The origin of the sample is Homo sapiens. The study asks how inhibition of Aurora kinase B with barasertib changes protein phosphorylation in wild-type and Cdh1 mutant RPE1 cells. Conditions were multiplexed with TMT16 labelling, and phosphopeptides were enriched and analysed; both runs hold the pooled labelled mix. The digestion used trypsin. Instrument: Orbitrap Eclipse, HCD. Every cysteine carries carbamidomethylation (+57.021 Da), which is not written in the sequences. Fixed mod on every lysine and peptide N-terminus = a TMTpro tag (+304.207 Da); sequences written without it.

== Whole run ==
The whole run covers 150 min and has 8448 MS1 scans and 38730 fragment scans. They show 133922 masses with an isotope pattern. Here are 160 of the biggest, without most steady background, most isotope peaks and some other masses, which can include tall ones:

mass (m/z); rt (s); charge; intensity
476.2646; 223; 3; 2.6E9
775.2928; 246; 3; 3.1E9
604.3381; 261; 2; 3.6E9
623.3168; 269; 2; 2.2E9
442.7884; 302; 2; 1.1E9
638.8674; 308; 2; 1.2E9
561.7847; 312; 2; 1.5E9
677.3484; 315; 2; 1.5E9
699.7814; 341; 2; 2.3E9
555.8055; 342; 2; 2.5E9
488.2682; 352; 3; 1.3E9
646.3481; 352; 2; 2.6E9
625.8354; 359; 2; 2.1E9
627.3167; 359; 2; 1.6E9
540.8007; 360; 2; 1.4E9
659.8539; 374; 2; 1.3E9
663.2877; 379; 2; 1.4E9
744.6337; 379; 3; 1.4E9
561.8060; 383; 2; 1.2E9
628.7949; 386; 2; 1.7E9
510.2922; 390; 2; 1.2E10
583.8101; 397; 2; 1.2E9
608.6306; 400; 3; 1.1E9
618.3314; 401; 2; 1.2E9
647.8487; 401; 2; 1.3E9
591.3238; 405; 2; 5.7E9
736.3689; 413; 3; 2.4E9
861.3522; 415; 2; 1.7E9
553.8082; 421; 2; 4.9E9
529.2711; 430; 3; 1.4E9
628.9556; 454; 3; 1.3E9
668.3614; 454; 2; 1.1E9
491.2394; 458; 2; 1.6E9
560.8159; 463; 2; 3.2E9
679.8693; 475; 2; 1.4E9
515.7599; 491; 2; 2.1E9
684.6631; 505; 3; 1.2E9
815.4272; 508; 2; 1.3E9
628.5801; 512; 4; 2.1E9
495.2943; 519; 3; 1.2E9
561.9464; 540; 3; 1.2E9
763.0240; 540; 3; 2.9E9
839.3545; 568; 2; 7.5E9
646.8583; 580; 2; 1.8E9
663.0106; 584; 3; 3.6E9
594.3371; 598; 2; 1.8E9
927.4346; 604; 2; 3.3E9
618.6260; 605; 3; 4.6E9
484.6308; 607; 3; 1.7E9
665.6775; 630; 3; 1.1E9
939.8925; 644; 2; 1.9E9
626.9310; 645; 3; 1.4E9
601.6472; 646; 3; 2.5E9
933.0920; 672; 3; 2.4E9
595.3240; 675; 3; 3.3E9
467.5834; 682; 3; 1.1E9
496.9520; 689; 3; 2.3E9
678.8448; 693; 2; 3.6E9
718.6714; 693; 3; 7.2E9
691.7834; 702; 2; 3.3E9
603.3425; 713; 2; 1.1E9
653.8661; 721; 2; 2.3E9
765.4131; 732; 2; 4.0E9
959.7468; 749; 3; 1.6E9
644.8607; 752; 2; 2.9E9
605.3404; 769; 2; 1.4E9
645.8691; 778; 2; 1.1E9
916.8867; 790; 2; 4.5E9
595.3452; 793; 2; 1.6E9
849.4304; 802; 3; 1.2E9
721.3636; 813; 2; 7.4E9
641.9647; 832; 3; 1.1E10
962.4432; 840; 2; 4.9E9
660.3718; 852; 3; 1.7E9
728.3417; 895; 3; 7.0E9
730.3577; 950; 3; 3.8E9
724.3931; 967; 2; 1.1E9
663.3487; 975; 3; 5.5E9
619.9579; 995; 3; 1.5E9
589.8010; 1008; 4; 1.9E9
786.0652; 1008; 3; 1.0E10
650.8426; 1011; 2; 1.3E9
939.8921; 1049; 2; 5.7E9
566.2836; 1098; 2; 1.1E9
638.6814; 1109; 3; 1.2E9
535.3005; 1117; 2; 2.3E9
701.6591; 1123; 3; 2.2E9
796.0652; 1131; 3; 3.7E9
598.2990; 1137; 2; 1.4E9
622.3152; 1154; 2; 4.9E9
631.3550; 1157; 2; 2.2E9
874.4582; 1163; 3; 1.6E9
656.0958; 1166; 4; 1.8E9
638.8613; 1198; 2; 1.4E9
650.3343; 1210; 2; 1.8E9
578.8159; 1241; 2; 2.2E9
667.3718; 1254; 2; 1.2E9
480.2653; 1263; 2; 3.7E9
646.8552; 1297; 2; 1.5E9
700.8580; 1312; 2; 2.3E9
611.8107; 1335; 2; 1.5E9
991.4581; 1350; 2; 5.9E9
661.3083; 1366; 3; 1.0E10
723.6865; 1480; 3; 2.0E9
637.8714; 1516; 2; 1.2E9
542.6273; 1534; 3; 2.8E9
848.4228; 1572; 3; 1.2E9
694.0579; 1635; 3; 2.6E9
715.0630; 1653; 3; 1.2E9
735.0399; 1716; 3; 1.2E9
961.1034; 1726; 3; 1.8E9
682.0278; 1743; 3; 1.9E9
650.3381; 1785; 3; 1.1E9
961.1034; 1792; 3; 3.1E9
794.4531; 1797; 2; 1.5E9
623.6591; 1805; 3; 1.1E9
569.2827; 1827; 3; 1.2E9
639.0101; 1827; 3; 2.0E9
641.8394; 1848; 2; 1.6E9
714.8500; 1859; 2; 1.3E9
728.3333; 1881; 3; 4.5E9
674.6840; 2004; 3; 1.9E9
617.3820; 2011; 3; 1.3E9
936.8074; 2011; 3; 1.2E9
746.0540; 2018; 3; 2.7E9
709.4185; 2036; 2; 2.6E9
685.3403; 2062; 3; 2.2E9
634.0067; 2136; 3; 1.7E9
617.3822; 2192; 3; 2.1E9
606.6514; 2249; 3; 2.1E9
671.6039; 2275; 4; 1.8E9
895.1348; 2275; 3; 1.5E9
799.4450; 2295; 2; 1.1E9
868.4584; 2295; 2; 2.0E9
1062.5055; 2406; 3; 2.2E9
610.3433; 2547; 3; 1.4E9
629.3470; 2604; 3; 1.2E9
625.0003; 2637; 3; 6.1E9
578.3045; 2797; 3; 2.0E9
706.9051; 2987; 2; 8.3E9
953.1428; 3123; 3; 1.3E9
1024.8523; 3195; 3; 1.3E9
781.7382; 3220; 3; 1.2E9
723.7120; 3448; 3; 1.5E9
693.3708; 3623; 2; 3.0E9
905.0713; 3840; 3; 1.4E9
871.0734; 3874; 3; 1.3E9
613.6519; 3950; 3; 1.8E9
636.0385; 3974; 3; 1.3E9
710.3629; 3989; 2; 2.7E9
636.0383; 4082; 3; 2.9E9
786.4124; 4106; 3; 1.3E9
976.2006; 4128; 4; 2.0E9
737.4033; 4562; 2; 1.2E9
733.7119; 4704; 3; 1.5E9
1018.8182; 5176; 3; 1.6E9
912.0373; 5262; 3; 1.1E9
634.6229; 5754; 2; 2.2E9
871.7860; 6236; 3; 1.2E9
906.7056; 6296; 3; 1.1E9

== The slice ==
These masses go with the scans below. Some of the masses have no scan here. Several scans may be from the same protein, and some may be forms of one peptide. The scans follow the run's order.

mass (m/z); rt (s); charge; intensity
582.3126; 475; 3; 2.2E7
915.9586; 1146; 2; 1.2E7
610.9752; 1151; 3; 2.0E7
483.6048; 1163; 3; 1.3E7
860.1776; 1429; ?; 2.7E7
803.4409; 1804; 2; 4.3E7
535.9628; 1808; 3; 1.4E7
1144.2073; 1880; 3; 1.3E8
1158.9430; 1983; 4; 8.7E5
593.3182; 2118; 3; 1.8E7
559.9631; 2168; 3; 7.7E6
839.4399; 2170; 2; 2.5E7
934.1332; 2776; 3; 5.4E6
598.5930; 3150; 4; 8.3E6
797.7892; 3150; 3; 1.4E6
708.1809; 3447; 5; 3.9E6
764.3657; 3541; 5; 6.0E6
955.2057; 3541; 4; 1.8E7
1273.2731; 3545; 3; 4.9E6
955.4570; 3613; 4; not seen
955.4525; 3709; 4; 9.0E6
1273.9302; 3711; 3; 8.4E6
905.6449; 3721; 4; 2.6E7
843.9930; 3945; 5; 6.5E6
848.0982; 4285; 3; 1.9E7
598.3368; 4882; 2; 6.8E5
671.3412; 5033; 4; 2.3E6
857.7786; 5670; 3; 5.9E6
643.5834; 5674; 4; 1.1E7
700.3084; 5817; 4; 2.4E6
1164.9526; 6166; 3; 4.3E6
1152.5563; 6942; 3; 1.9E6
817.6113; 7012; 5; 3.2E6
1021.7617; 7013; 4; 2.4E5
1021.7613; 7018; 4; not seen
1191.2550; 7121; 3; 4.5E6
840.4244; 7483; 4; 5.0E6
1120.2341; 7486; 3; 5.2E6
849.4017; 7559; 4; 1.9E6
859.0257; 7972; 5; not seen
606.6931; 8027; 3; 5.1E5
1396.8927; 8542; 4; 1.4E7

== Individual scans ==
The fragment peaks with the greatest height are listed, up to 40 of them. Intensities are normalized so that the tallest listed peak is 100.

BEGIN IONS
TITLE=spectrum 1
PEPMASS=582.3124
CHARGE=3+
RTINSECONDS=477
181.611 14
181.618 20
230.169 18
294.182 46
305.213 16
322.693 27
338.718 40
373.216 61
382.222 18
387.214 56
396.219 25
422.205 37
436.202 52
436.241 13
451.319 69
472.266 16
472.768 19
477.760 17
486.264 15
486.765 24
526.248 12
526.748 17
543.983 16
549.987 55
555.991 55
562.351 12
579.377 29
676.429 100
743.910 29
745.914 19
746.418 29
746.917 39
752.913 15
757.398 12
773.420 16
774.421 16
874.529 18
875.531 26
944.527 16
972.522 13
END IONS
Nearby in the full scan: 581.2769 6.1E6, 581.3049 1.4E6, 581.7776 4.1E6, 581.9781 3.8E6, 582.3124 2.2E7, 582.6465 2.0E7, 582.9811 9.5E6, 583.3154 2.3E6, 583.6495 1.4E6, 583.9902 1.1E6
Call: RGS[Phospho]GEPTPQK
How sure: 0.99
Alternative assignments: none
Protein: Pecanex-like protein 3 (PCNX3, Q9H6A9)
Annotated peaks:
b3-H3PO4²⁺ 294.182
tag ion 305.213
b4-H3PO4²⁺ 322.693
y3²⁺ 338.718
b5-H3PO4²⁺ 387.214
b5²⁺ 436.202
y1 451.319
b7-H3PO4²⁺ 486.264
b7-H2O²⁺ 526.248
y2-NH3 562.351
y2 579.377
y3 676.429
b5-H3PO4 773.420
y5 874.529

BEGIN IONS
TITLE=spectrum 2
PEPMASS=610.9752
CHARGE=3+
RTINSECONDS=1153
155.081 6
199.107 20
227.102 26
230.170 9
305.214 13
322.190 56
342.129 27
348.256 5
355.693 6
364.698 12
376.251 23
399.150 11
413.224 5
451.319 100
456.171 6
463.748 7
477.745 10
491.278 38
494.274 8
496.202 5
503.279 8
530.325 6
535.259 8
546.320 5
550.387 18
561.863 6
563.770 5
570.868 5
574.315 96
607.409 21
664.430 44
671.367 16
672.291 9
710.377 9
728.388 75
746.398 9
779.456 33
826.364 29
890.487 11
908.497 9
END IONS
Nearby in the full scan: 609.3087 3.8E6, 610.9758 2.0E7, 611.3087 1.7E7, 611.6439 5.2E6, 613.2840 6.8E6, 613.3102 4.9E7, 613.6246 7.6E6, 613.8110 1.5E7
Call: ADT[Phospho]PGPEDGGVK
How sure: 0.99
Alternative assignments: none
Protein: Histone-lysine N-methyltransferase 2D (KMT2D, O14686)
Annotated peaks:
int PG 155.081
int PE-CO 199.107
int PE 227.102
tag ion 305.214
int PED 342.129
a1 348.256
b1 376.251
int GPED 399.150
y1 451.319
int PEDGG 456.171
b2 491.278
y7-H2O²⁺ 494.274
int PGPED 496.202
y7²⁺ 503.279
y2 550.387
b3-H3PO4 574.315
y3 607.409
y4 664.430
b4-H3PO4 671.367
b3 672.291
b5-H3PO4 728.388
y5 779.456
b5 826.364
y6-H2O 890.487
y6 908.497

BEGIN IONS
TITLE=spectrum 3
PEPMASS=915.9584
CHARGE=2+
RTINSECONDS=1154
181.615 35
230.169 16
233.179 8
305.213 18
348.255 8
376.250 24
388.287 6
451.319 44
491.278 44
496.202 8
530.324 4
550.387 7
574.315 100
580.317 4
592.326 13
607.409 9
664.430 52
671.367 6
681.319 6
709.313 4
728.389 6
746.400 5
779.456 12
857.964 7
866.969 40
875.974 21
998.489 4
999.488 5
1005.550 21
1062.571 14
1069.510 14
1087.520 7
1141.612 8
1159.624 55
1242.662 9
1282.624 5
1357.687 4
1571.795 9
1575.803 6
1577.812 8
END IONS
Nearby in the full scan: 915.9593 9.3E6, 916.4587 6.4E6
The same neutral mass as scan 2, in a different charge state and at about the same time. Recurring here: scan 2's b1, b2, y1, y2, y3, y4 and y5.
Call: ADT[Phospho]PGPEDGGVK
How sure: 0.99
Alternative assignments: none
Protein: Histone-lysine N-methyltransferase 2D (KMT2D, O14686)
Annotated peaks:
tag ion 305.213
a1 348.255
b1 376.250
y1 451.319
b2 491.278
int PGPED 496.202
y2 550.387
b3-H3PO4 574.315
y9²⁺ 580.317
y3 607.409
y4 664.430
b4-H3PO4 671.367
b5-H3PO4 728.389
y5 779.456
precursor-H3PO4²⁺ 866.969
y7 1005.550
y8 1062.571
b8-H3PO4 1069.510
y9-H2O 1141.612
y9 1159.624
y10-H3PO4 1242.662
b11-H3PO4 1282.624
y11-H3PO4 1357.687

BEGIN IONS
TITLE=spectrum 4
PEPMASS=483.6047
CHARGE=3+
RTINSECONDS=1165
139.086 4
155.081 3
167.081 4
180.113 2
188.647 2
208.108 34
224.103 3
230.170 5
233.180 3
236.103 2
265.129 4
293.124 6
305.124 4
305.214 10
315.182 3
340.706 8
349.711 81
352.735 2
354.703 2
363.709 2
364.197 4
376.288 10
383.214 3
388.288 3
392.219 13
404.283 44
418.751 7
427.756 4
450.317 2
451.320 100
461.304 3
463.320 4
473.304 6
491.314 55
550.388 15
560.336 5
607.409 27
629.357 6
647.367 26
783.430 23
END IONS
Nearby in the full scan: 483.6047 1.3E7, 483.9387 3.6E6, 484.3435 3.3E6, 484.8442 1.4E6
Call: VSSS[Phospho]PGVK
How sure: 0.70
Alternative assignments: VSS[Phospho]SPGVK [0.25]
Protein: ETS-related transcription factor Elf-1 (ELF1, P32519)
Annotated peaks, taking the likeliest candidate:
int PG 155.081
tag ion 305.214
y4²⁺ 352.735
a1 376.288
b1 404.283
y1 451.320
a2 463.320
b2-H2O 473.304
b2 491.314
y2 550.388
b3-H2O 560.336
y3 607.409
b4-H3PO4 647.367

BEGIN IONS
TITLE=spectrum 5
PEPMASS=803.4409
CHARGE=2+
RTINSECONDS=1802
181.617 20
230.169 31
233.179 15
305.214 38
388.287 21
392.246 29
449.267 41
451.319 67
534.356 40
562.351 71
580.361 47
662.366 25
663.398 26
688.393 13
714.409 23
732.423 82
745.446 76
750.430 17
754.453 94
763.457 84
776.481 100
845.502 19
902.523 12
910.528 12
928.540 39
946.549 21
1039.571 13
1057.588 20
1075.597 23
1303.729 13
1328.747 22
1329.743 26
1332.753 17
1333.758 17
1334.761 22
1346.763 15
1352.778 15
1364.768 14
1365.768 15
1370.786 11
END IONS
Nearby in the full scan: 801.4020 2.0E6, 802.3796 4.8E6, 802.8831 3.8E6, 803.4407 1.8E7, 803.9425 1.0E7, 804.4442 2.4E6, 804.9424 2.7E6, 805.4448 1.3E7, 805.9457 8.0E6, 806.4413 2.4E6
Call: SGITS[Phospho]PVEK
How sure: 0.99
Alternative assignments: none
Protein: Histone-lysine N-methyltransferase 2D (KMT2D, O14686)
Annotated peaks:
tag ion 305.214
b1 392.246
b2 449.267
y1 451.319
a3 534.356
b3 562.351
y2 580.361
b4 663.398
b5-H3PO4 732.423
precursor-H3PO4²⁺ 754.453
y4 776.481
y5-H3PO4 845.502
b7-H3PO4 928.540
y6-H3PO4 946.549
b8-H3PO4 1057.588

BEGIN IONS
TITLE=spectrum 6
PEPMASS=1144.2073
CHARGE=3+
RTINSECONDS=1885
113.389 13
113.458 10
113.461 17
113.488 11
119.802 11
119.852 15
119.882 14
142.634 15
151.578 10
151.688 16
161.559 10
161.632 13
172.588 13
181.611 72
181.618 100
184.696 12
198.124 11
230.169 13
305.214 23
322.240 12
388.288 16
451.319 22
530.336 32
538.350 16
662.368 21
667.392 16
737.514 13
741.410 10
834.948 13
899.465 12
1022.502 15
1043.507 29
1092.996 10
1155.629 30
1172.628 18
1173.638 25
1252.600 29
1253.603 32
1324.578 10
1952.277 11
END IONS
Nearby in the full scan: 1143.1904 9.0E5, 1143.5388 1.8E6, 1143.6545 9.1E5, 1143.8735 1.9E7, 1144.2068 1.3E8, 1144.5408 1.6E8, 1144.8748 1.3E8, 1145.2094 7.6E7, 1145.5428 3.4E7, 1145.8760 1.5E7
Call: not identified

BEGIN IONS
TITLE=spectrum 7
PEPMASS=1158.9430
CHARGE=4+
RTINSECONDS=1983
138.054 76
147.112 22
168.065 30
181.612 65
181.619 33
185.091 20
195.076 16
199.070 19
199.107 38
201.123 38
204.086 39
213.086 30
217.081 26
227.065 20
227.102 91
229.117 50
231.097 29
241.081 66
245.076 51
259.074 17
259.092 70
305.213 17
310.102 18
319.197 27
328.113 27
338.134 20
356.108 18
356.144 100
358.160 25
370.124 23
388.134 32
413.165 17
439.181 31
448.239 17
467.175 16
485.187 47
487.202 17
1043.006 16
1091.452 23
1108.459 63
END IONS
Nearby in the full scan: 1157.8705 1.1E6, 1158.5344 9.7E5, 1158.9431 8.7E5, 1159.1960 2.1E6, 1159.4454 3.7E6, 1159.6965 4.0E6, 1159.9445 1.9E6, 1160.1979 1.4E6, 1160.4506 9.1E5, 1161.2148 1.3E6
Call: no reliable match

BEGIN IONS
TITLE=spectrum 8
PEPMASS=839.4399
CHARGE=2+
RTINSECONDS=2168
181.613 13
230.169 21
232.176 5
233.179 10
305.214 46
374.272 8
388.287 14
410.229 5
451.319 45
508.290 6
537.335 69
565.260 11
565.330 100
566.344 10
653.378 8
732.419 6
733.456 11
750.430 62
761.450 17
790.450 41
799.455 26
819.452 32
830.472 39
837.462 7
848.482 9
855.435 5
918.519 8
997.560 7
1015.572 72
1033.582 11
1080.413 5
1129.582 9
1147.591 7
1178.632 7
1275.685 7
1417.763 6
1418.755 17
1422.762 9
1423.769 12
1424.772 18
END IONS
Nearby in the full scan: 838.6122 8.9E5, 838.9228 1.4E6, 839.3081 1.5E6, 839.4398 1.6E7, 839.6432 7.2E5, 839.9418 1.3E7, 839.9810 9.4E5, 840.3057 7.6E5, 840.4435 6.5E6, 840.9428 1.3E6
Call: PYPVS[Phospho]PSDK
How sure: 0.99
Alternative assignments: none
Protein: Isoleucine--tRNA ligase, cytoplasmic (IARS1, P41252)
Annotated peaks:
tag ion 305.214
a1 374.272
y5-H3PO4²⁺ 410.229
y1 451.319
y7-H3PO4²⁺ 508.290
a2 537.335
b2 565.330
y2 566.344
y3 653.378
y4-H2O 732.419
a4 733.456
y4 750.430
b4 761.450
precursor-H3PO4²⁺ 790.450
y5-H3PO4 819.452
b5-H3PO4 830.472
y6-H3PO4 918.519
y7-H3PO4 1015.572
b8-H3PO4 1129.582
y8-H3PO4 1178.632

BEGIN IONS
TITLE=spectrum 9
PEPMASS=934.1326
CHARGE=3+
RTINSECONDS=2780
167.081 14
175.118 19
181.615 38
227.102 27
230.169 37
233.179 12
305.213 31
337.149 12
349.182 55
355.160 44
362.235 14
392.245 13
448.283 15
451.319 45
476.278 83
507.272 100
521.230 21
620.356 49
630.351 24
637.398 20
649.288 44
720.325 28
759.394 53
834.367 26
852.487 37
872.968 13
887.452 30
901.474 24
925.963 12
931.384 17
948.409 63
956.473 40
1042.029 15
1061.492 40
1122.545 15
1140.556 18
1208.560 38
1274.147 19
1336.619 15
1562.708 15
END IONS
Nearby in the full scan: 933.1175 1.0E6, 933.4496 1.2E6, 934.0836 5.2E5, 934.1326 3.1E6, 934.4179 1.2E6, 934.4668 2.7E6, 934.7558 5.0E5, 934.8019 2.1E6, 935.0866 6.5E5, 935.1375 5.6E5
Call: SDLPGS[Phospho]DKDTEDGSAWK
How sure: 0.85
Alternative assignments: none
Protein: Na(+)/H(+) exchange regulatory cofactor NHE-RF2 (NHERF2, Q15599)
Annotated peaks:
tag ion 305.213
b1 392.245
y1 451.319
b2 507.272
b3 620.356
y2 637.398
y5 852.487
y10²⁺ 872.968
precursor-H3PO4³⁺ 901.474
b12-H3PO4²⁺ 925.963
y14-H3PO4²⁺ 1042.029

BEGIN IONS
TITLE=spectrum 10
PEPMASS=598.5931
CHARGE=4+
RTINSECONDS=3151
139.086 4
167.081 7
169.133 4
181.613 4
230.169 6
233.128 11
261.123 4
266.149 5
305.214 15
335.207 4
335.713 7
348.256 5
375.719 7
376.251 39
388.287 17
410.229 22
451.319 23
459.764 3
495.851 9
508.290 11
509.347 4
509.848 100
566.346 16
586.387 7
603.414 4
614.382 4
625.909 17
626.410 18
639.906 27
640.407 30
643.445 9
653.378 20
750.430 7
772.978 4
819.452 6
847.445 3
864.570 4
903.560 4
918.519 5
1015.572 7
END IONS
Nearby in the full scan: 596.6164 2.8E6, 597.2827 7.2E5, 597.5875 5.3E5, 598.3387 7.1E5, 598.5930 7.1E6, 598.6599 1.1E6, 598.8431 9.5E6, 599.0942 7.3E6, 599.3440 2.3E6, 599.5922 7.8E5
Relative to scan 8, the neutral mass is about 713.48 Da heavier. The peaks in common include that scan's y1, y2, y3 and y4.
Call: APLKPYPVS[Phospho]PSDK
How sure: 0.99
Alternative assignments: none
Protein: Isoleucine--tRNA ligase, cytoplasmic (IARS1, P41252)
Annotated peaks:
int PY-CO 233.128
int PY 261.123
tag ion 305.214
a1 348.256
y4²⁺ 375.719
b1 376.251
y5-H3PO4²⁺ 410.229
y1 451.319
y6-H3PO4²⁺ 459.764
y7-H3PO4²⁺ 508.290
b4²⁺ 509.848
y2 566.346
b3 586.387
b6²⁺ 639.906
b6²⁺ 13C 640.407
int PLK 643.445
y3 653.378
y4 750.430
y5-H3PO4 819.452
int PLKPY 903.560
y6-H3PO4 918.519
y7-H3PO4 1015.572

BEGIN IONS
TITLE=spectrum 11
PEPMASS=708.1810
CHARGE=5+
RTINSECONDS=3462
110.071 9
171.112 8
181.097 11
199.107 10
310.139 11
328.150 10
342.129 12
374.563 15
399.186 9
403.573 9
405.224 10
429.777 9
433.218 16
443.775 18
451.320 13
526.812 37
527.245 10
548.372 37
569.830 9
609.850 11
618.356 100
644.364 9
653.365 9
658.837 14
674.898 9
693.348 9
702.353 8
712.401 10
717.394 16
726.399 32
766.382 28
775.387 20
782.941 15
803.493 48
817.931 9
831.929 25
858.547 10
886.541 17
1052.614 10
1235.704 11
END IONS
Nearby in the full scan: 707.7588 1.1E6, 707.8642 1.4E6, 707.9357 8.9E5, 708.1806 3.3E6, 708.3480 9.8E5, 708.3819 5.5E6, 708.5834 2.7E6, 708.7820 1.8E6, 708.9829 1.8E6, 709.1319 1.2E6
Call: RPSQLPS[Phospho]PSSQLPTEAQLPPTHPGTPK
How sure: 0.90
Alternative assignments: none
Protein: Histone-lysine N-methyltransferase 2D (KMT2D, O14686)
Annotated peaks:
imm H 110.071
int PT-CO 171.112
int PT-H2O 181.097
int PT 199.107
int PTE-H2O 310.139
int PTE 328.150
int PTEA 399.186
int PPTH 433.218
b5²⁺ 443.775
y1 451.320
b7-H3PO4²⁺ 526.812
int PTEAQ 527.245
y2 548.372
y8²⁺ 569.830
y9²⁺ 618.356
b9-H2O²⁺ 658.837
y10²⁺ 674.898
b10-H2O²⁺ 702.353
b11-H3PO4²⁺ 726.399
b11-H2O²⁺ 766.382
b11²⁺ 775.387
b12-H3PO4²⁺ 782.941
y5 803.493
b12²⁺ 831.929
a5 858.547
b5 886.541
b7-H3PO4 1052.614
y9 1235.704

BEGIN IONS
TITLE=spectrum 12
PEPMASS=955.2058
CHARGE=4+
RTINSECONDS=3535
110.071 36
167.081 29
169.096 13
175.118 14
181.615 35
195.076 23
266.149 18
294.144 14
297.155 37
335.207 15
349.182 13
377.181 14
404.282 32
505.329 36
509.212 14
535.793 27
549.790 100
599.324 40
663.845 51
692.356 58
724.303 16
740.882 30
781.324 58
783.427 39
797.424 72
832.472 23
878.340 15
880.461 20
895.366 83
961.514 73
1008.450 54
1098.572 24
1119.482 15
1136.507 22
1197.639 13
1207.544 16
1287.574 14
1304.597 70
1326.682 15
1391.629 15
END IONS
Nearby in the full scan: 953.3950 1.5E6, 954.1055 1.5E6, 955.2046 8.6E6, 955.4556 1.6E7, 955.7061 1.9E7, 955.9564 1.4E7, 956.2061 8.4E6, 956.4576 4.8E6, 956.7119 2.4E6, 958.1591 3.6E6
Call: VTPTEEHVEGPLPS[Phospho]PVTNGTSPAQLNGGSACSSR
How sure: 0.90
Alternative assignments: none
Protein: Na(+)/H(+) exchange regulatory cofactor NHE-RF2 (NHERF2, Q15599)
Annotated peaks:
imm H 110.071
int PA 169.096
y1 175.118
int PAQ 297.155
y3 349.182
b1 404.282
b2 505.329
y4 509.212
b7²⁺ 549.790
b8²⁺ 599.324
b9²⁺ 663.845
b10²⁺ 692.356
y7 724.303
b11²⁺ 740.882
y8 781.324
b12²⁺ 797.424
b5 832.472
y9-NH3 878.340
b14-H3PO4²⁺ 880.461
y9 895.366
b6 961.514
y10 1008.450
b7 1098.572
y11-NH3 1119.482
y11 1136.507
b8 1197.639
y12 1207.544
y13-NH3 1287.574
y13 1304.597
b9 1326.682
y14 1391.629

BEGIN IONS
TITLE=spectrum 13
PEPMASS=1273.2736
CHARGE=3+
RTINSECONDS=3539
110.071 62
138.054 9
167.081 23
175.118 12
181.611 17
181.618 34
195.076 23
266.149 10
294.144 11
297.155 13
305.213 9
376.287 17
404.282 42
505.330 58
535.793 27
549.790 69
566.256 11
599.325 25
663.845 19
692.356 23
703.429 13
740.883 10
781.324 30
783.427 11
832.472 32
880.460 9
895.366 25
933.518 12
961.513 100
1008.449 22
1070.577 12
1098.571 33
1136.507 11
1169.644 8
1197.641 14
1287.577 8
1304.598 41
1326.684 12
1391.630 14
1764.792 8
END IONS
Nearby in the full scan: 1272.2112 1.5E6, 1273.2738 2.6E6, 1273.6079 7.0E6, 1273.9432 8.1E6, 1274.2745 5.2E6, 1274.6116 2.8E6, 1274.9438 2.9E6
Same neutral mass as scan 12, at another charge and at about the same time. Recurring here: that scan's b11²⁺, y1, y8, y9, y10, y11, y13 and y14.
Call: VTPTEEHVEGPLPS[Phospho]PVTNGTSPAQLNGGSACSSR
How sure: 0.98
Alternative assignments: none
Protein: Na(+)/H(+) exchange regulatory cofactor NHE-RF2 (NHERF2, Q15599)
Annotated peaks:
imm H 110.071
y1 175.118
int PAQ 297.155
tag ion 305.213
a1 376.287
b1 404.282
b2 505.330
b7²⁺ 549.790
b8²⁺ 599.325
b9²⁺ 663.845
b10²⁺ 692.356
b4 703.429
b11²⁺ 740.883
y8 781.324
b5 832.472
b14-H3PO4²⁺ 880.460
y9 895.366
a6 933.518
b6 961.513
y10 1008.449
a7 1070.577
b7 1098.571
y11 1136.507
a8 1169.644
b8 1197.641
y13-NH3 1287.577
y13 1304.598
b9 1326.684
y14 1391.630
y18 1764.792

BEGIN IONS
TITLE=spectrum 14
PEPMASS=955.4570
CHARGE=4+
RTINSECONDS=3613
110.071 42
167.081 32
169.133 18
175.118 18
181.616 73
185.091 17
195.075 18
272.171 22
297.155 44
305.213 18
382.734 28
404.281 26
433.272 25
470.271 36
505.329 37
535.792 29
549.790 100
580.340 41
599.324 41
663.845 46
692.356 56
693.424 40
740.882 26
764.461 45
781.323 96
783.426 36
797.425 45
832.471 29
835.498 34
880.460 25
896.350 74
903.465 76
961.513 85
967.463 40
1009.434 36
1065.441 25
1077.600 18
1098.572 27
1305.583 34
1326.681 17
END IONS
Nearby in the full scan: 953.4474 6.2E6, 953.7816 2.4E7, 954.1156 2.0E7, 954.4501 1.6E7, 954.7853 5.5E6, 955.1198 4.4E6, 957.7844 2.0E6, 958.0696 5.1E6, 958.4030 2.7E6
Against scan 13, the neutral mass is about 1.00 Da heavier. Recurring here: that scan's b7²⁺, b8²⁺, b9, b9²⁺, b10²⁺, b11²⁺, y1 and y8. Shifted by that mass: that scan's y9 to 896.350, y10 to 1009.434, y13 to 1305.583.
Call: VTPTEEHVEGPLPS[Phospho]PVTNGTSPAQLN[Deamidated]GGSACSSR
How sure: 0.90
Alternative assignments: none
Protein: Na(+)/H(+) exchange regulatory cofactor NHE-RF2 (NHERF2, Q15599)
Annotated peaks:
imm H 110.071
int SP-H2O 167.081
y1 175.118
int SP 185.091
int PAQ 297.155
tag ion 305.213
b1 404.281
b2 505.329
b7²⁺ 549.790
b8²⁺ 599.324
b9²⁺ 663.845
b10²⁺ 692.356
b11²⁺ 740.882
y8 781.323
b12²⁺ 797.425
b5 832.471
b14-H3PO4²⁺ 880.460
y9 896.350
b6 961.513
y10 1009.434
b7 1098.572
y13 1305.583
b9 1326.681

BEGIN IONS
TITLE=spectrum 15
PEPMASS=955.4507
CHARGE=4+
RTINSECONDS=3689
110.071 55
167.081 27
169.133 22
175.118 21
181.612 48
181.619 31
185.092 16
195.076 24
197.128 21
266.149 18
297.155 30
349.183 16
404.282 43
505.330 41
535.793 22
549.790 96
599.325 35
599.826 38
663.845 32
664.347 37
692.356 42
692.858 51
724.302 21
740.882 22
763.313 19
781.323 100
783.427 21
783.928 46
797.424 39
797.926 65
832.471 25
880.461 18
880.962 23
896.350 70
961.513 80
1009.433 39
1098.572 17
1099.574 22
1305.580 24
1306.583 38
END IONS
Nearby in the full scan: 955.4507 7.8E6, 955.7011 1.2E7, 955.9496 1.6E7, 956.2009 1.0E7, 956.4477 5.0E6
Same precursor as scan 14. A modification may sit on another residue here, which would move the fragments between the two sites. Recurring here: scan 14's b10²⁺, b11²⁺, b12²⁺, y1, y8, y9, y10 and y13.
Call: VTPTEEHVEGPLPSPVT[Phospho]NGTSPAQLN[Deamidated]GGSACSSR
How sure: 0.90
Alternative assignments: none
Protein: Na(+)/H(+) exchange regulatory cofactor NHE-RF2 (NHERF2, Q15599)
Annotated peaks:
imm H 110.071
int PS-H2O 167.081
int PV-CO 169.133
y1 175.118
int PS 185.092
int PV 197.128
int PAQ 297.155
y3 349.183
b1 404.282
b2 505.330
b7²⁺ 549.790
b8²⁺ 599.325
b8²⁺ 13C 599.826
b9²⁺ 663.845
b9²⁺ 13C 664.347
b10²⁺ 692.356
b10²⁺ 13C 692.858
y7 724.302
b11²⁺ 740.882
y8-H2O 763.313
y8 781.323
b12²⁺ 797.424
b12²⁺ 13C 797.926
b5 832.471
b14-H2O²⁺ 880.461
b14-H2O²⁺ 13C 880.962
y9 896.350
b6 961.513
y10 1009.433
b7 1098.572
b7 13C 1099.574
y13 1305.580
y13 13C 1306.583

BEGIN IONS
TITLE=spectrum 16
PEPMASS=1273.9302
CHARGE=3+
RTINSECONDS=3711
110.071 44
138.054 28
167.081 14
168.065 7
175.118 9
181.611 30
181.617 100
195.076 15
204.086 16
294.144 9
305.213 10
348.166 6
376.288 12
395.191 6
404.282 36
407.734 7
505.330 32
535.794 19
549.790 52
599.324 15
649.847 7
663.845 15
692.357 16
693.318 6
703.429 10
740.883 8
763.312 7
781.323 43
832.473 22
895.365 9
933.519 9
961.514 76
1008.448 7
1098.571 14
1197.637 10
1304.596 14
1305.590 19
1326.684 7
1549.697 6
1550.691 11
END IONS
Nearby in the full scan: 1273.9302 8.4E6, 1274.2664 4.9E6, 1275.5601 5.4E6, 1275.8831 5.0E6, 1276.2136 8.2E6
Call: VTPTEEHVEGPLPS[Phospho]PVTN[Deamidated]GTSPAQLNGGSACSSR via the M+1 peak
How sure: 0.85
Alternative assignments: none
Protein: Na(+)/H(+) exchange regulatory cofactor NHE-RF2 (NHERF2, Q15599)
Annotated peaks:
imm H 110.071
y1 175.118
tag ion 305.213
a1 376.288
b1 404.282
b2 505.330
b7²⁺ 549.790
b8²⁺ 599.324
b9²⁺ 663.845
b10²⁺ 692.357
int PTEEHV 693.318
b4 703.429
b11²⁺ 740.883
y8-H2O 763.312
y8 781.323
b5 832.473
y9 895.365
a6 933.519
b6 961.514
y10 1008.448
b7 1098.571
b8 1197.637
y13 1304.596
y13 13C 1305.590
b9 1326.684
y16 1549.697
y16 13C 1550.691

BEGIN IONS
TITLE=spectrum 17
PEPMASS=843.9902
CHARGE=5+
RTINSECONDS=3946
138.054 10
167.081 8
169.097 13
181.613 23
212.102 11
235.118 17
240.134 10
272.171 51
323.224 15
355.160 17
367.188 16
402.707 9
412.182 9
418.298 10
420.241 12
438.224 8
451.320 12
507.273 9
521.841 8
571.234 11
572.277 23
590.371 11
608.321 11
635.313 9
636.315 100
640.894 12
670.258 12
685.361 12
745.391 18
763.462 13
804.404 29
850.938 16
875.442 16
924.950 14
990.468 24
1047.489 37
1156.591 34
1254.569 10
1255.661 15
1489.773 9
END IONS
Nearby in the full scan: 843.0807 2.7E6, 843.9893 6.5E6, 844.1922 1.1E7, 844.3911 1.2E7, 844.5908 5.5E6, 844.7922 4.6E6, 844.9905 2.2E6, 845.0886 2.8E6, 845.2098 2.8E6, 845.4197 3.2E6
Call: DSEPAADGPAASEDPSATESDLPNPHVGEVSVLSSGS[Phospho]PR
How sure: 0.80
Alternative assignments: DSEPAADGPAASEDPSATESDLPNPHVGEVSVLS[Phospho]SGSPR [0.05]
Protein: Histone-lysine N-methyltransferase 2D (KMT2D, O14686)
Annotated peaks, taking the likeliest candidate:
int PA 169.097
int PN 212.102
int PH 235.118
int PAA 240.134
y2 272.171
int PAAD 355.160
int PAADG 412.182
b1 420.241
b2 507.273
int PAASED 571.234
y6-H3PO4 572.277
a3 608.321
b3 636.315
y6 670.258
y7-H3PO4 685.361
y15-H3PO4²⁺ 745.391
b5 804.404
y17-H3PO4²⁺ 850.938
b6 875.442
b7 990.468
b8 1047.489
y12-H3PO4 1156.591
y12 1254.569
y13-H3PO4 1255.661
y15-H3PO4 1489.773

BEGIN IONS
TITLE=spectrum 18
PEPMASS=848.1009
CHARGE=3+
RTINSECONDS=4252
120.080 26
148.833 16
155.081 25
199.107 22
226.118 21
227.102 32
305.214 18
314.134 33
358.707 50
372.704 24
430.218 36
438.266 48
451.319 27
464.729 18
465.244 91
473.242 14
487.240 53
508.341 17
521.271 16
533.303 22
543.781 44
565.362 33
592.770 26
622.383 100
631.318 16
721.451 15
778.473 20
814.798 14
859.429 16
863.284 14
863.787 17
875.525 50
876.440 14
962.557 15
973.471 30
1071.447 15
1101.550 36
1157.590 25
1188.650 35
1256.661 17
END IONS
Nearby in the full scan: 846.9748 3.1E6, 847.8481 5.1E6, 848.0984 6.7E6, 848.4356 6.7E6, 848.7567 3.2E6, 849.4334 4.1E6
Call: CPS[Phospho]LDNLAVPESPGVGGGK
How sure: 0.99
Alternative assignments: none
Protein: Histone-lysine N-methyltransferase 2D (KMT2D, O14686)
Annotated peaks:
int PG 155.081
int PE-CO 199.107
int PE 227.102
tag ion 305.214
int PES 314.134
y7²⁺ 438.266
y1 451.319
b1 465.244
y2 508.341
y3 565.362
y4 622.383
b3-H3PO4 631.318
y5 721.451
y6 778.473
b5-H3PO4 859.429
y7 875.525
y8 962.557
b6-H3PO4 973.471
b6 1071.447
b8-H3PO4 1157.590
y10 1188.650
b9-H3PO4 1256.661

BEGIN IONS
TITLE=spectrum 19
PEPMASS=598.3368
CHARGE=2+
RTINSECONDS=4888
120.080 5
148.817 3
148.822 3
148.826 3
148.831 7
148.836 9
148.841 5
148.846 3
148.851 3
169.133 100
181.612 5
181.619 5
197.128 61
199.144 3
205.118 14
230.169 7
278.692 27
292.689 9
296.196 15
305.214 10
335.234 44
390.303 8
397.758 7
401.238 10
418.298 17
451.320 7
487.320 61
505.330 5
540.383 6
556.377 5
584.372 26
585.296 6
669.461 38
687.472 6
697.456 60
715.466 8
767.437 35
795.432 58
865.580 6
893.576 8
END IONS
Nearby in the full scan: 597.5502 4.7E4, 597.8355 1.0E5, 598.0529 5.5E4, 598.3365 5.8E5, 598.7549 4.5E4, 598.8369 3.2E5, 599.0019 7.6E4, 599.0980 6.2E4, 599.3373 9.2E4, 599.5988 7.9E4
Call: LS[Phospho]PLPVVS
How sure: 0.99
Alternative assignments: none
Protein: Histone-lysine N-methyltransferase 2D (KMT2D, O14686)
Annotated peaks:
y2 205.118
int PVV 296.196
tag ion 305.214
a1 390.303
y4 401.238
b1 418.298
b2-H3PO4 487.320
b3-H3PO4 584.372
b2 585.296
b4-H3PO4 697.456
a4 767.437
b4 795.432
b6-H3PO4 893.576

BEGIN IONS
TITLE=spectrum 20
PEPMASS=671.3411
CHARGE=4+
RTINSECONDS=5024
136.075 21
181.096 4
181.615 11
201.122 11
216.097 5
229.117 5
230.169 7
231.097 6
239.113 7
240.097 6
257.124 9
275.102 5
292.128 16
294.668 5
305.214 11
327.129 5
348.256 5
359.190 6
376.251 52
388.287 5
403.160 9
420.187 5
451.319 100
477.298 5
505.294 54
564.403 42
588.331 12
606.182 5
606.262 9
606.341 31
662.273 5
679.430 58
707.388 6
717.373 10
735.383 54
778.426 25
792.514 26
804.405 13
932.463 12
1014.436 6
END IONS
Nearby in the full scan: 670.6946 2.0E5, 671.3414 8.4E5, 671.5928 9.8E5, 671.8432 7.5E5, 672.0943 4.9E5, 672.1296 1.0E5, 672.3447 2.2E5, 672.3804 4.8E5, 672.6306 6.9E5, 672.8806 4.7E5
Call: none found

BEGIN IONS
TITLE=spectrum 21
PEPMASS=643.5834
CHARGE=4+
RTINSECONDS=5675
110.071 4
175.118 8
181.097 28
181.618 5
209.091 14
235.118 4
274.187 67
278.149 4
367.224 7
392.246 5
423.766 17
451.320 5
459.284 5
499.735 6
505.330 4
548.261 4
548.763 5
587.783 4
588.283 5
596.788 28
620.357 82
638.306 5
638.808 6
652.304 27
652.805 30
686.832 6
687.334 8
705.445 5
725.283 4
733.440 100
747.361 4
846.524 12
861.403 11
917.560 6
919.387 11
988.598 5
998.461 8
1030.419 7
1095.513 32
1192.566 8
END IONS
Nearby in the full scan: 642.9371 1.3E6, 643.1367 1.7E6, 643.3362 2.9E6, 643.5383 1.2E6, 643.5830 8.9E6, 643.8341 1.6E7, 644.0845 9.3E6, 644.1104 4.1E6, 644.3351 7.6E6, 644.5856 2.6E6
Call: SLDLLAALPT[Phospho]PPHNQTEDVR
How sure: 0.99
Alternative assignments: none
Protein: Histone-lysine N-methyltransferase 2D (KMT2D, O14686)
Annotated peaks:
imm H 110.071
y1 175.118
int PH 235.118
y2 274.187
b1 392.246
y8²⁺ 499.735
b2 505.330
y9²⁺ 548.261
y9²⁺ 13C 548.763
y10-H2O²⁺ 587.783
y10-H2O²⁺ 13C 588.283
y10²⁺ 596.788
b3 620.357
y11-H3PO4²⁺ 638.306
y11-H3PO4²⁺ 13C 638.808
y12-H3PO4²⁺ 686.832
y12-H3PO4²⁺ 13C 687.334
a4 705.445
b4 733.440
y6 747.361
b5 846.524
y7 861.403
b6 917.560
b7 988.598
y8 998.461
y9 1095.513
y10 1192.566

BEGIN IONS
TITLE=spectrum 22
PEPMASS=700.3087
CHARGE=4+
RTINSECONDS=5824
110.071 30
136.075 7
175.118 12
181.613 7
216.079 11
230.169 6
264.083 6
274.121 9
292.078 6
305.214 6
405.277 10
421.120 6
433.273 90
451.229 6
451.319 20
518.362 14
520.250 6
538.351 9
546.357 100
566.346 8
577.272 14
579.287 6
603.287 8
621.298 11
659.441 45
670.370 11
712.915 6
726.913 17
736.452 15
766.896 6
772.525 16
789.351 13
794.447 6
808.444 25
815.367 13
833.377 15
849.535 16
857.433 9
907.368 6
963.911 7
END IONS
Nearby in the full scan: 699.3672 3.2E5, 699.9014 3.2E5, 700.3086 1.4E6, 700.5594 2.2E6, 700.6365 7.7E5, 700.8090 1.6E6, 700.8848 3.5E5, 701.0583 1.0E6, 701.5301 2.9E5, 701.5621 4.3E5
Call: unknown

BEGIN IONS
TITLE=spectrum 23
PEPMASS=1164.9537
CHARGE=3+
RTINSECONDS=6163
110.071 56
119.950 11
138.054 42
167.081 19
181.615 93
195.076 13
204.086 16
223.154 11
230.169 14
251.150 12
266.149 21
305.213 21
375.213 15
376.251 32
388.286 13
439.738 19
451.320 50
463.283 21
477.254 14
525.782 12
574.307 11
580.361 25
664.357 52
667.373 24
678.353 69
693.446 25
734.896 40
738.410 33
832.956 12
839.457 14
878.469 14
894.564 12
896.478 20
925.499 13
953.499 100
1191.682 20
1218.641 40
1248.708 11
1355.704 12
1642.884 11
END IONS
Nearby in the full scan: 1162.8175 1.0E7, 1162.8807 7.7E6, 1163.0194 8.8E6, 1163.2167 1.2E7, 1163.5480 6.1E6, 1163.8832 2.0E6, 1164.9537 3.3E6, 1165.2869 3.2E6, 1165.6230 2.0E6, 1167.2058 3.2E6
Call: ASFGATGGPPAHLLT[Phospho]PSPLSGPGGSSLLEK via the M+1 peak
How sure: 0.85
Alternative assignments: ASFGATGGPPAHLLTPS[Phospho]PLSGPGGSSLLEK via the M+1 peak [0.10]
Protein: Histone-lysine N-methyltransferase 2D (KMT2D, O14686)
Annotated peaks, taking the likeliest candidate:
imm H 110.071
int HL-CO 223.154
int HL 251.150
int PPA 266.149
tag ion 305.213
b1 376.251
y1 451.320
b2 463.283
y2 580.361
b4 667.373
b12²⁺ 678.353
y3 693.446
b13²⁺ 734.896
b5 738.410
b15-H3PO4²⁺ 832.956
b6 839.457
b7-H2O 878.469
b7 896.478
a8 925.499
b8 953.499
y9 1191.682
b11 1218.641
y10 1248.708
b12 1355.704

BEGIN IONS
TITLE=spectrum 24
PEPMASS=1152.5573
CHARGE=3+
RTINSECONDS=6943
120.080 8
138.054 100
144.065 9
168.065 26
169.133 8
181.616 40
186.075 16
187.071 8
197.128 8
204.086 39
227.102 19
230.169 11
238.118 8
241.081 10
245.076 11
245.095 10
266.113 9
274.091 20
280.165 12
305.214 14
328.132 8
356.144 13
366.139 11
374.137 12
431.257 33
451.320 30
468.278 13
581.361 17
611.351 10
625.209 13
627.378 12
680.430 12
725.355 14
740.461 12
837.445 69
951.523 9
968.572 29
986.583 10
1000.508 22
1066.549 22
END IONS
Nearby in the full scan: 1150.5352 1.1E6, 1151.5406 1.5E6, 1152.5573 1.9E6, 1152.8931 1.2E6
Call: GS[Phospho]PVLLDPEELAPVT[Phospho]PM[Oxidation]EVYPECK via the M+1 peak
How sure: 0.90
Alternative assignments: none
Protein: Histone-lysine N-methyltransferase 2D (KMT2D, O14686)
Annotated peaks:
tag ion 305.214
int PEE 356.144
int PM[Oxidation]E 374.137
b2-H3PO4 431.257
y1 451.320
y2 611.351
b4-H3PO4 627.378
b4 725.355
b5-H3PO4 740.461
y4 837.445
b6 951.523
b7-H3PO4 968.572
y5 1000.508
b7 1066.549

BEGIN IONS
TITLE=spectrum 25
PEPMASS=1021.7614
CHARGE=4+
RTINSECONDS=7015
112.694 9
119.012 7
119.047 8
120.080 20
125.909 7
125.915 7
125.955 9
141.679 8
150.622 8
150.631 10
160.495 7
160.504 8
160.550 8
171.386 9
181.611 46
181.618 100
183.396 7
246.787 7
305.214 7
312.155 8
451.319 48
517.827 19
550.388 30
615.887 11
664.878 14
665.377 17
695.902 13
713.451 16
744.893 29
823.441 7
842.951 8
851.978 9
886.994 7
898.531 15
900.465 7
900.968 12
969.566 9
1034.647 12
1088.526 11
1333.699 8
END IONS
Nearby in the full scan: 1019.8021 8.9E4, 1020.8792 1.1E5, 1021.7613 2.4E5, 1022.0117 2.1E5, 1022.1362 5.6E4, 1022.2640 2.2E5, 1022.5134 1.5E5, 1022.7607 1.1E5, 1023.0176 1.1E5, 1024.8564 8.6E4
Call: KDS[Phospho]LPVCPVDASGCFTTEVTDFAGQYVK
How sure: 0.90
Alternative assignments: none
Protein: Isoleucine--tRNA ligase, cytoplasmic (IARS1, P41252)
Annotated peaks:
imm F 120.080
tag ion 305.214
int PVD 312.155
y1 451.319
b4-H3PO4²⁺ 517.827
y2 550.388
b6-H3PO4²⁺ 615.887
b6²⁺ 664.878
b6²⁺ 13C 665.377
b7-H3PO4²⁺ 695.902
y3 713.451
b7²⁺ 744.893
b9²⁺ 842.951
b11-H3PO4²⁺ 886.994
y5 898.531
b10²⁺ 900.465
b10²⁺ 13C 900.968
y6 969.566
b4-H3PO4 1034.647

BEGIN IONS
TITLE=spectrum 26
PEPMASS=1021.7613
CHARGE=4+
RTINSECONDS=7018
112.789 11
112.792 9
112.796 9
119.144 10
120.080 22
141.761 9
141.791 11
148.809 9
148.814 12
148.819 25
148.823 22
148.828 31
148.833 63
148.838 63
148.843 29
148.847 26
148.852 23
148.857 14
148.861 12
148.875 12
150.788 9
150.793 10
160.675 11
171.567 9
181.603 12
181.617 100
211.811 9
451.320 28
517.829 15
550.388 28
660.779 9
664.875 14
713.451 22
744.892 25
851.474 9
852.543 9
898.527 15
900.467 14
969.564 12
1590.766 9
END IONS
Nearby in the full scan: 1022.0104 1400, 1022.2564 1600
The same precursor as scan 25 and at about the same time. The peaks in common include scan 25's b6²⁺, b7²⁺, b10²⁺, y1, y2, y3, y5 and y6.
Call: KDS[Phospho]LPVCPVDASGCFTTEVTDFAGQYVK
How sure: 0.90
Alternative assignments: none
Protein: Isoleucine--tRNA ligase, cytoplasmic (IARS1, P41252)
Annotated peaks:
imm F 120.080
y1 451.320
b4-H3PO4²⁺ 517.829
y2 550.388
b6²⁺ 664.875
y3 713.451
b7²⁺ 744.892
b10-H3PO4²⁺ 851.474
b2 852.543
y5 898.527
b10²⁺ 900.467
y6 969.564

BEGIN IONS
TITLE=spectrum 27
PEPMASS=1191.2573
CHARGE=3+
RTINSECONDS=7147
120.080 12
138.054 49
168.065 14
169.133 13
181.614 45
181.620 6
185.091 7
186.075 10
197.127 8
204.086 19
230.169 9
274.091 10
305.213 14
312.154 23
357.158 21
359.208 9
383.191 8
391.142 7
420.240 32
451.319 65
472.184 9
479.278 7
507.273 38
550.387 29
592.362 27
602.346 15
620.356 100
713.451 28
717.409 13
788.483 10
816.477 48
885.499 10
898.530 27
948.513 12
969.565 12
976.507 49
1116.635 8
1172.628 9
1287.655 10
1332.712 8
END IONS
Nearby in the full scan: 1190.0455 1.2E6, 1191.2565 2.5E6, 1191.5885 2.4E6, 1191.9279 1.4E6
Compared with scan 26, the neutral mass is about 512.27 Da lighter. Recurring here: that scan's y1, y2, y3, y5 and y6.
Call: DSLPVCPVDASGCFTTEVTDFAGQYVK
How sure: 0.99
Alternative assignments: none
Protein: Isoleucine--tRNA ligase, cytoplasmic (IARS1, P41252)
Annotated peaks:
imm F 120.080
int PV-CO 169.133
int PV 197.127
tag ion 305.213
int PVD 312.154
int PVC 357.158
int PVDA 383.191
b1 420.240
y1 451.319
int CPVD 472.184
a2 479.278
b2 507.273
y2 550.387
a3 592.362
b3-H2O 602.346
b3 620.356
y3 713.451
b4 717.409
a5 788.483
b5 816.477
y5 898.530
a6 948.513
y6 969.565
b6 976.507
y7 1116.635
b8 1172.628
b9 1287.655
y9 1332.712

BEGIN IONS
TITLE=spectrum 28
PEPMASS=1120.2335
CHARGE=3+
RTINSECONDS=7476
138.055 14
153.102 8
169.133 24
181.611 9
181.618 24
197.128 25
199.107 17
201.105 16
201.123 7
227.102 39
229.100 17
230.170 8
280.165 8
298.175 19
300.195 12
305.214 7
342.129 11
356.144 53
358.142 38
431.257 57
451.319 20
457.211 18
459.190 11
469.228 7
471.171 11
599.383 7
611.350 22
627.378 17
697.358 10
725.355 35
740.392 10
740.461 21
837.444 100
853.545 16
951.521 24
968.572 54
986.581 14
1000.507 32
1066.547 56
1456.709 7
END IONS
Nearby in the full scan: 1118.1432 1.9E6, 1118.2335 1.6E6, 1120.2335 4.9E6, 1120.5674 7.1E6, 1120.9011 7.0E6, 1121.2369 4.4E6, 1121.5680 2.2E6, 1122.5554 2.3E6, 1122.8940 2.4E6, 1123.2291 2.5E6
Call: GS[Phospho]PVLLDPEELAPVTPMEVYPECK
How sure: 0.90
Alternative assignments: none
Protein: Histone-lysine N-methyltransferase 2D (KMT2D, O14686)
Annotated peaks:
int PV-CO 169.133
int PV 197.128
int TP 199.107
int PM-CO 201.105
int VT 201.123
int PE 227.102
int PM 229.100
int PVT-H2O 280.165
int PVT 298.175
tag ion 305.214
int DPE 342.129
int PEE 356.144
int PME 358.142
b2-H3PO4 431.257
y1 451.319
int PMEV 457.211
int TPME 459.190
int PEEL 469.228
int DPEE 471.171
y2 611.350
b4-H3PO4 627.378
a4 697.358
b4 725.355
y3 740.392
b5-H3PO4 740.461
y4 837.444
b6-H3PO4 853.545
b6 951.521
b7-H3PO4 968.572
y5 1000.507
b7 1066.547
y9 1456.709

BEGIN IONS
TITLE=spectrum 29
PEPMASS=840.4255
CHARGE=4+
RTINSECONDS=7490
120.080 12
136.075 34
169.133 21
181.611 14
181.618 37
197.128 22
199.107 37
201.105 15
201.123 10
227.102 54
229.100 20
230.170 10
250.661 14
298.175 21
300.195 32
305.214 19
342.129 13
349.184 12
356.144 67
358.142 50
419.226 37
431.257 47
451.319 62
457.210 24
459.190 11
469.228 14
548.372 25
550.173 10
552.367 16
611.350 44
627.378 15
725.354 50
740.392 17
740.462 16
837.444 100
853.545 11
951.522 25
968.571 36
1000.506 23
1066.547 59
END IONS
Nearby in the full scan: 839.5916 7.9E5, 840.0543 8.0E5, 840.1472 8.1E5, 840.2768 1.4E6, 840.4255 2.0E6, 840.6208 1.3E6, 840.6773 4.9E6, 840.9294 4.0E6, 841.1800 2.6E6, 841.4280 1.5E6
The same neutral mass as scan 28, at another charge and at about the same time. The peaks in common include that scan's b4, b6, b7, y1, y2, y3, y4 and y5.
Call: GS[Phospho]PVLLDPEELAPVTPMEVYPECK
How sure: 0.90
Alternative assignments: none
Protein: Histone-lysine N-methyltransferase 2D (KMT2D, O14686)
Annotated peaks:
imm Y 136.075
int PV-CO 169.133
int PV 197.128
int TP 199.107
int PM-CO 201.105
int VT 201.123
int PE 227.102
int PM 229.100
int PVT 298.175
tag ion 305.214
int DPE 342.129
int PEE 356.144
int PME 358.142
y4²⁺ 419.226
b2-H3PO4 431.257
y1 451.319
int PMEV 457.210
int TPME 459.190
int PEEL 469.228
y2 611.350
b4-H3PO4 627.378
b4 725.354
y3 740.392
b5-H3PO4 740.462
y4 837.444
b6-H3PO4 853.545
b6 951.522
b7-H3PO4 968.571
y5 1000.506
b7 1066.547

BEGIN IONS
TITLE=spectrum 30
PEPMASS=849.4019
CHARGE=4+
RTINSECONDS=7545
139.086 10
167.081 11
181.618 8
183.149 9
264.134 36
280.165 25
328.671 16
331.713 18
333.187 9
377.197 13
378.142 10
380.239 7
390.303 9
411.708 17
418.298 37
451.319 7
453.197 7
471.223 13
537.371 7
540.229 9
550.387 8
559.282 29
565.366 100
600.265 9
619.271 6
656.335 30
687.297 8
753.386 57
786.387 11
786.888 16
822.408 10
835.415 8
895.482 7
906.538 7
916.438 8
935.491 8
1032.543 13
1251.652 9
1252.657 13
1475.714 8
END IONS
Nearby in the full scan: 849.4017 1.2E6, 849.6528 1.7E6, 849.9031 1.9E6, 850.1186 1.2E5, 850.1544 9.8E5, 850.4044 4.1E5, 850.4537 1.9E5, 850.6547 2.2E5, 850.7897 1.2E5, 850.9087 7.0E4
Call: LFPPFEESPLS[Phospho]PPPEESPLS[Phospho]PPPEASR
How sure: 0.55
Alternative assignments: LFPPFEESPLSPPPEES[Phospho]PLS[Phospho]PPPEASR [0.30]; LFPPFEES[Phospho]PLSPPPEESPLS[Phospho]PPPEASR [0.05]
Protein: Histone-lysine N-methyltransferase 2D (KMT2D, O14686)
Annotated peaks, taking the likeliest candidate:
y6²⁺ 328.671
y3 333.187
y7²⁺ 377.197
int PLS[Phospho] 378.142
a1 390.303
y8-H3PO4²⁺ 411.708
b1 418.298
int PPEE 453.197
int PPFE 471.223
a2 537.371
int PPEES 540.229
y5 559.282
b2 565.366
int PPFEE 600.265
y6 656.335
int PPFEES 687.297
y7 753.386
y15-H3PO4²⁺ 786.387
y15-H3PO4²⁺ 13C 786.888
y8-H3PO4 822.408
b5 906.538
y9-H3PO4 935.491
y10-H3PO4 1032.543
b8 1251.652
b8 13C 1252.657

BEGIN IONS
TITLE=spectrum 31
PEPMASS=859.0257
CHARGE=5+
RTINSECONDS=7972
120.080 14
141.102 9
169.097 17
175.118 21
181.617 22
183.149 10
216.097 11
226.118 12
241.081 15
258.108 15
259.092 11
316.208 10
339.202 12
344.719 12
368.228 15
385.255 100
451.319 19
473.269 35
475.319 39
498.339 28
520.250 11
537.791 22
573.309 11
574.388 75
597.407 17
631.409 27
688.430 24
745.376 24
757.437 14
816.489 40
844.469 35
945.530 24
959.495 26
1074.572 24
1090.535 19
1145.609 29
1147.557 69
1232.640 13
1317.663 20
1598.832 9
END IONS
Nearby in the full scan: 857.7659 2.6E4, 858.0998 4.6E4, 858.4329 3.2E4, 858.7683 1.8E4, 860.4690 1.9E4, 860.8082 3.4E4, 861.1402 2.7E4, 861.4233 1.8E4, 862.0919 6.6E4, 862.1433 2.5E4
Call: GLVGGQEEASQEAGLPAGAGPS[Phospho]PTFPALGIGMDSCVIPLR
How sure: 0.80
Alternative assignments: GLVGGQEEASQEAGLPAGAGPSPT[Phospho]FPALGIGMDSCVIPLR [0.15]
Protein: Selenide, water dikinase 2 (SEPHS2, Q99611)
Annotated peaks, taking the likeliest candidate:
imm F 120.080
int PA-CO 141.102
int PA 169.097
y1 175.118
int SQ 216.097
int PAG 226.118
int EE-H2O 241.081
int QE 258.108
int EE 259.092
int AGLP 339.202
y3-NH3 368.228
y3 385.255
b2 475.319
y4 498.339
b3 574.388
y5 597.407
b4 631.409
b5 688.430
y6 757.437
b6 816.489
y7 844.469
b7 945.530
y8 959.495
b8 1074.572
y9 1090.535
b9 1145.609
y10 1147.557
b10 1232.640
y12 1317.663
y15 1598.832

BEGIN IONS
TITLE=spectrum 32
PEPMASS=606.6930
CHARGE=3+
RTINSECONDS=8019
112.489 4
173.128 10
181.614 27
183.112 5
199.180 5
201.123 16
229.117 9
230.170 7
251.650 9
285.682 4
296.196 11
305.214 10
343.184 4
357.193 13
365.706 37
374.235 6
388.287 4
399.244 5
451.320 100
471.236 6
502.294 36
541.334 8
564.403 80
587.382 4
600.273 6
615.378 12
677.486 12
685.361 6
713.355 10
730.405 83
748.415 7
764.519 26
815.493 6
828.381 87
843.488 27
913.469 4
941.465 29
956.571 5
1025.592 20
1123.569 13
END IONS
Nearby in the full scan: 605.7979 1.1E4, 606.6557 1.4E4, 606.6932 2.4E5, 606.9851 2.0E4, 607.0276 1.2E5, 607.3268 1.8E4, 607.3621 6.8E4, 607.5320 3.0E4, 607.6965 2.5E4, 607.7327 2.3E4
Call: S[Phospho]QLDILSLLK
How sure: 0.99
Alternative assignments: none
Protein: Histone-lysine N-methyltransferase 2D (KMT2D, O14686)
Annotated peaks:
int LS-CO 173.128
int LS-H2O 183.112
int LS 201.123
int LD 229.117
tag ion 305.214
y1 451.320
b2-H3PO4 502.294
y2 564.403
b2 600.273
b3-H3PO4 615.378
y3 677.486
a3 685.361
b3 713.355
b4-H3PO4 730.405
y4 764.519
b4 828.381
b5-H3PO4 843.488
a5 913.469
b5 941.465
b6-H3PO4 956.571
b7-H2O 1123.569

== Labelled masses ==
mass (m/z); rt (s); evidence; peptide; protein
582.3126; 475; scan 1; RGS[Phospho]GEPTPQK; PCNX3
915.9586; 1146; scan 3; ADT[Phospho]PGPEDGGVK; KMT2D
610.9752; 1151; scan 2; ADT[Phospho]PGPEDGGVK; KMT2D
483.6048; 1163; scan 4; VSSS[Phospho]PGVK (site uncertain); ELF1
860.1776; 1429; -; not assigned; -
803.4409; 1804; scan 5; SGITS[Phospho]PVEK; KMT2D
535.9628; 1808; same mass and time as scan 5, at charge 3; SGITS[Phospho]PVEK; KMT2D
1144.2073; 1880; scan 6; not assigned; -
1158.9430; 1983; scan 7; not assigned; -
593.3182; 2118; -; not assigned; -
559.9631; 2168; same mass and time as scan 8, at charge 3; PYPVS[Phospho]PSDK; IARS1
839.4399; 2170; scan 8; PYPVS[Phospho]PSDK; IARS1
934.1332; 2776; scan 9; SDLPGS[Phospho]DKDTEDGSAWK; NHERF2
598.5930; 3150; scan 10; APLKPYPVS[Phospho]PSDK; IARS1
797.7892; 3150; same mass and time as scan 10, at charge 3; APLKPYPVS[Phospho]PSDK; IARS1
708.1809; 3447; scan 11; RPSQLPS[Phospho]PSSQLPTEAQLPPTHPGTPK; KMT2D
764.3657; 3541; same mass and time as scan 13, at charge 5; VTPTEEHVEGPLPS[Phospho]PVTNGTSPAQLNGGSACSSR; NHERF2
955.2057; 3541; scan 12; VTPTEEHVEGPLPS[Phospho]PVTNGTSPAQLNGGSACSSR; NHERF2
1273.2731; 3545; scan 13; VTPTEEHVEGPLPS[Phospho]PVTNGTSPAQLNGGSACSSR; NHERF2
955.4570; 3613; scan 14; VTPTEEHVEGPLPS[Phospho]PVTNGTSPAQLN[Deamidated]GGSACSSR; NHERF2
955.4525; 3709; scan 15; VTPTEEHVEGPLPSPVT[Phospho]NGTSPAQLN[Deamidated]GGSACSSR; NHERF2
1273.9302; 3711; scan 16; VTPTEEHVEGPLPS[Phospho]PVTN[Deamidated]GTSPAQLNGGSACSSR via the M+1 peak; NHERF2
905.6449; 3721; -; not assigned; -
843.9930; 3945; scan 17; DSEPAADGPAASEDPSATESDLPNPHVGEVSVLSSGS[Phospho]PR (site uncertain); KMT2D
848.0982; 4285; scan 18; CPS[Phospho]LDNLAVPESPGVGGGK; KMT2D
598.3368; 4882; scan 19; LS[Phospho]PLPVVS; KMT2D
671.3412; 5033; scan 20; not assigned; -
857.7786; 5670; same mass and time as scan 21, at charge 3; SLDLLAALPT[Phospho]PPHNQTEDVR; KMT2D
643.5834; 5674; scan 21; SLDLLAALPT[Phospho]PPHNQTEDVR; KMT2D
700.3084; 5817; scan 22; not assigned; -
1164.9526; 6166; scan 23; ASFGATGGPPAHLLT[Phospho]PSPLSGPGGSSLLEK via the M+1 peak (site uncertain); KMT2D
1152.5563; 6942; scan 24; GS[Phospho]PVLLDPEELAPVT[Phospho]PM[Oxidation]EVYPECK via the M+1 peak; KMT2D
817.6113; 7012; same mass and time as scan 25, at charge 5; KDS[Phospho]LPVCPVDASGCFTTEVTDFAGQYVK; IARS1
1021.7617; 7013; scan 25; KDS[Phospho]LPVCPVDASGCFTTEVTDFAGQYVK; IARS1
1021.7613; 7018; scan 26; KDS[Phospho]LPVCPVDASGCFTTEVTDFAGQYVK; IARS1
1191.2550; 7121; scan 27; DSLPVCPVDASGCFTTEVTDFAGQYVK; IARS1
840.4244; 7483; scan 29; GS[Phospho]PVLLDPEELAPVTPMEVYPECK; KMT2D
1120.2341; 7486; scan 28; GS[Phospho]PVLLDPEELAPVTPMEVYPECK; KMT2D
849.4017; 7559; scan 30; LFPPFEESPLS[Phospho]PPPEESPLS[Phospho]PPPEASR (site uncertain); KMT2D
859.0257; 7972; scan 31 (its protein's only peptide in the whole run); GLVGGQEEASQEAGLPAGAGPS[Phospho]PTFPALGIGMDSCVIPLR (site uncertain); SEPHS2 (rests on one peptide)
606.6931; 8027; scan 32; S[Phospho]QLDILSLLK; KMT2D
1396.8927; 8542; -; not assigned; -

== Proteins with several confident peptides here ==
- Scans 2, 3, 5, 11, 17, 18, 19, 21, 23, 24, 28, 29, 30 and 32: 11 peptides of Histone-lysine N-methyltransferase 2D (KMT2D, O14686). These scans cover residues 12-50, 599-625, 653-660, 1150-1173, 1841-1852, 2249-2267, 2636-2644, 3183-3212, 4319-4345, 4673-4692 and 4871-4880 of its 5537 residues.
- Scans 8, 10, 25, 26 and 27: 4 peptides of Isoleucine--tRNA ligase, cytoplasmic (IARS1, P41252). These scans cover residues 344-371 and 1039-1051 of its 1262 residues.
- Scans 9, 12, 13, 14, 15 and 16: 2 peptides of Na(+)/H(+) exchange regulatory cofactor NHE-RF2 (NHERF2, Q15599). These scans cover residues 241-291 of its 337 residues.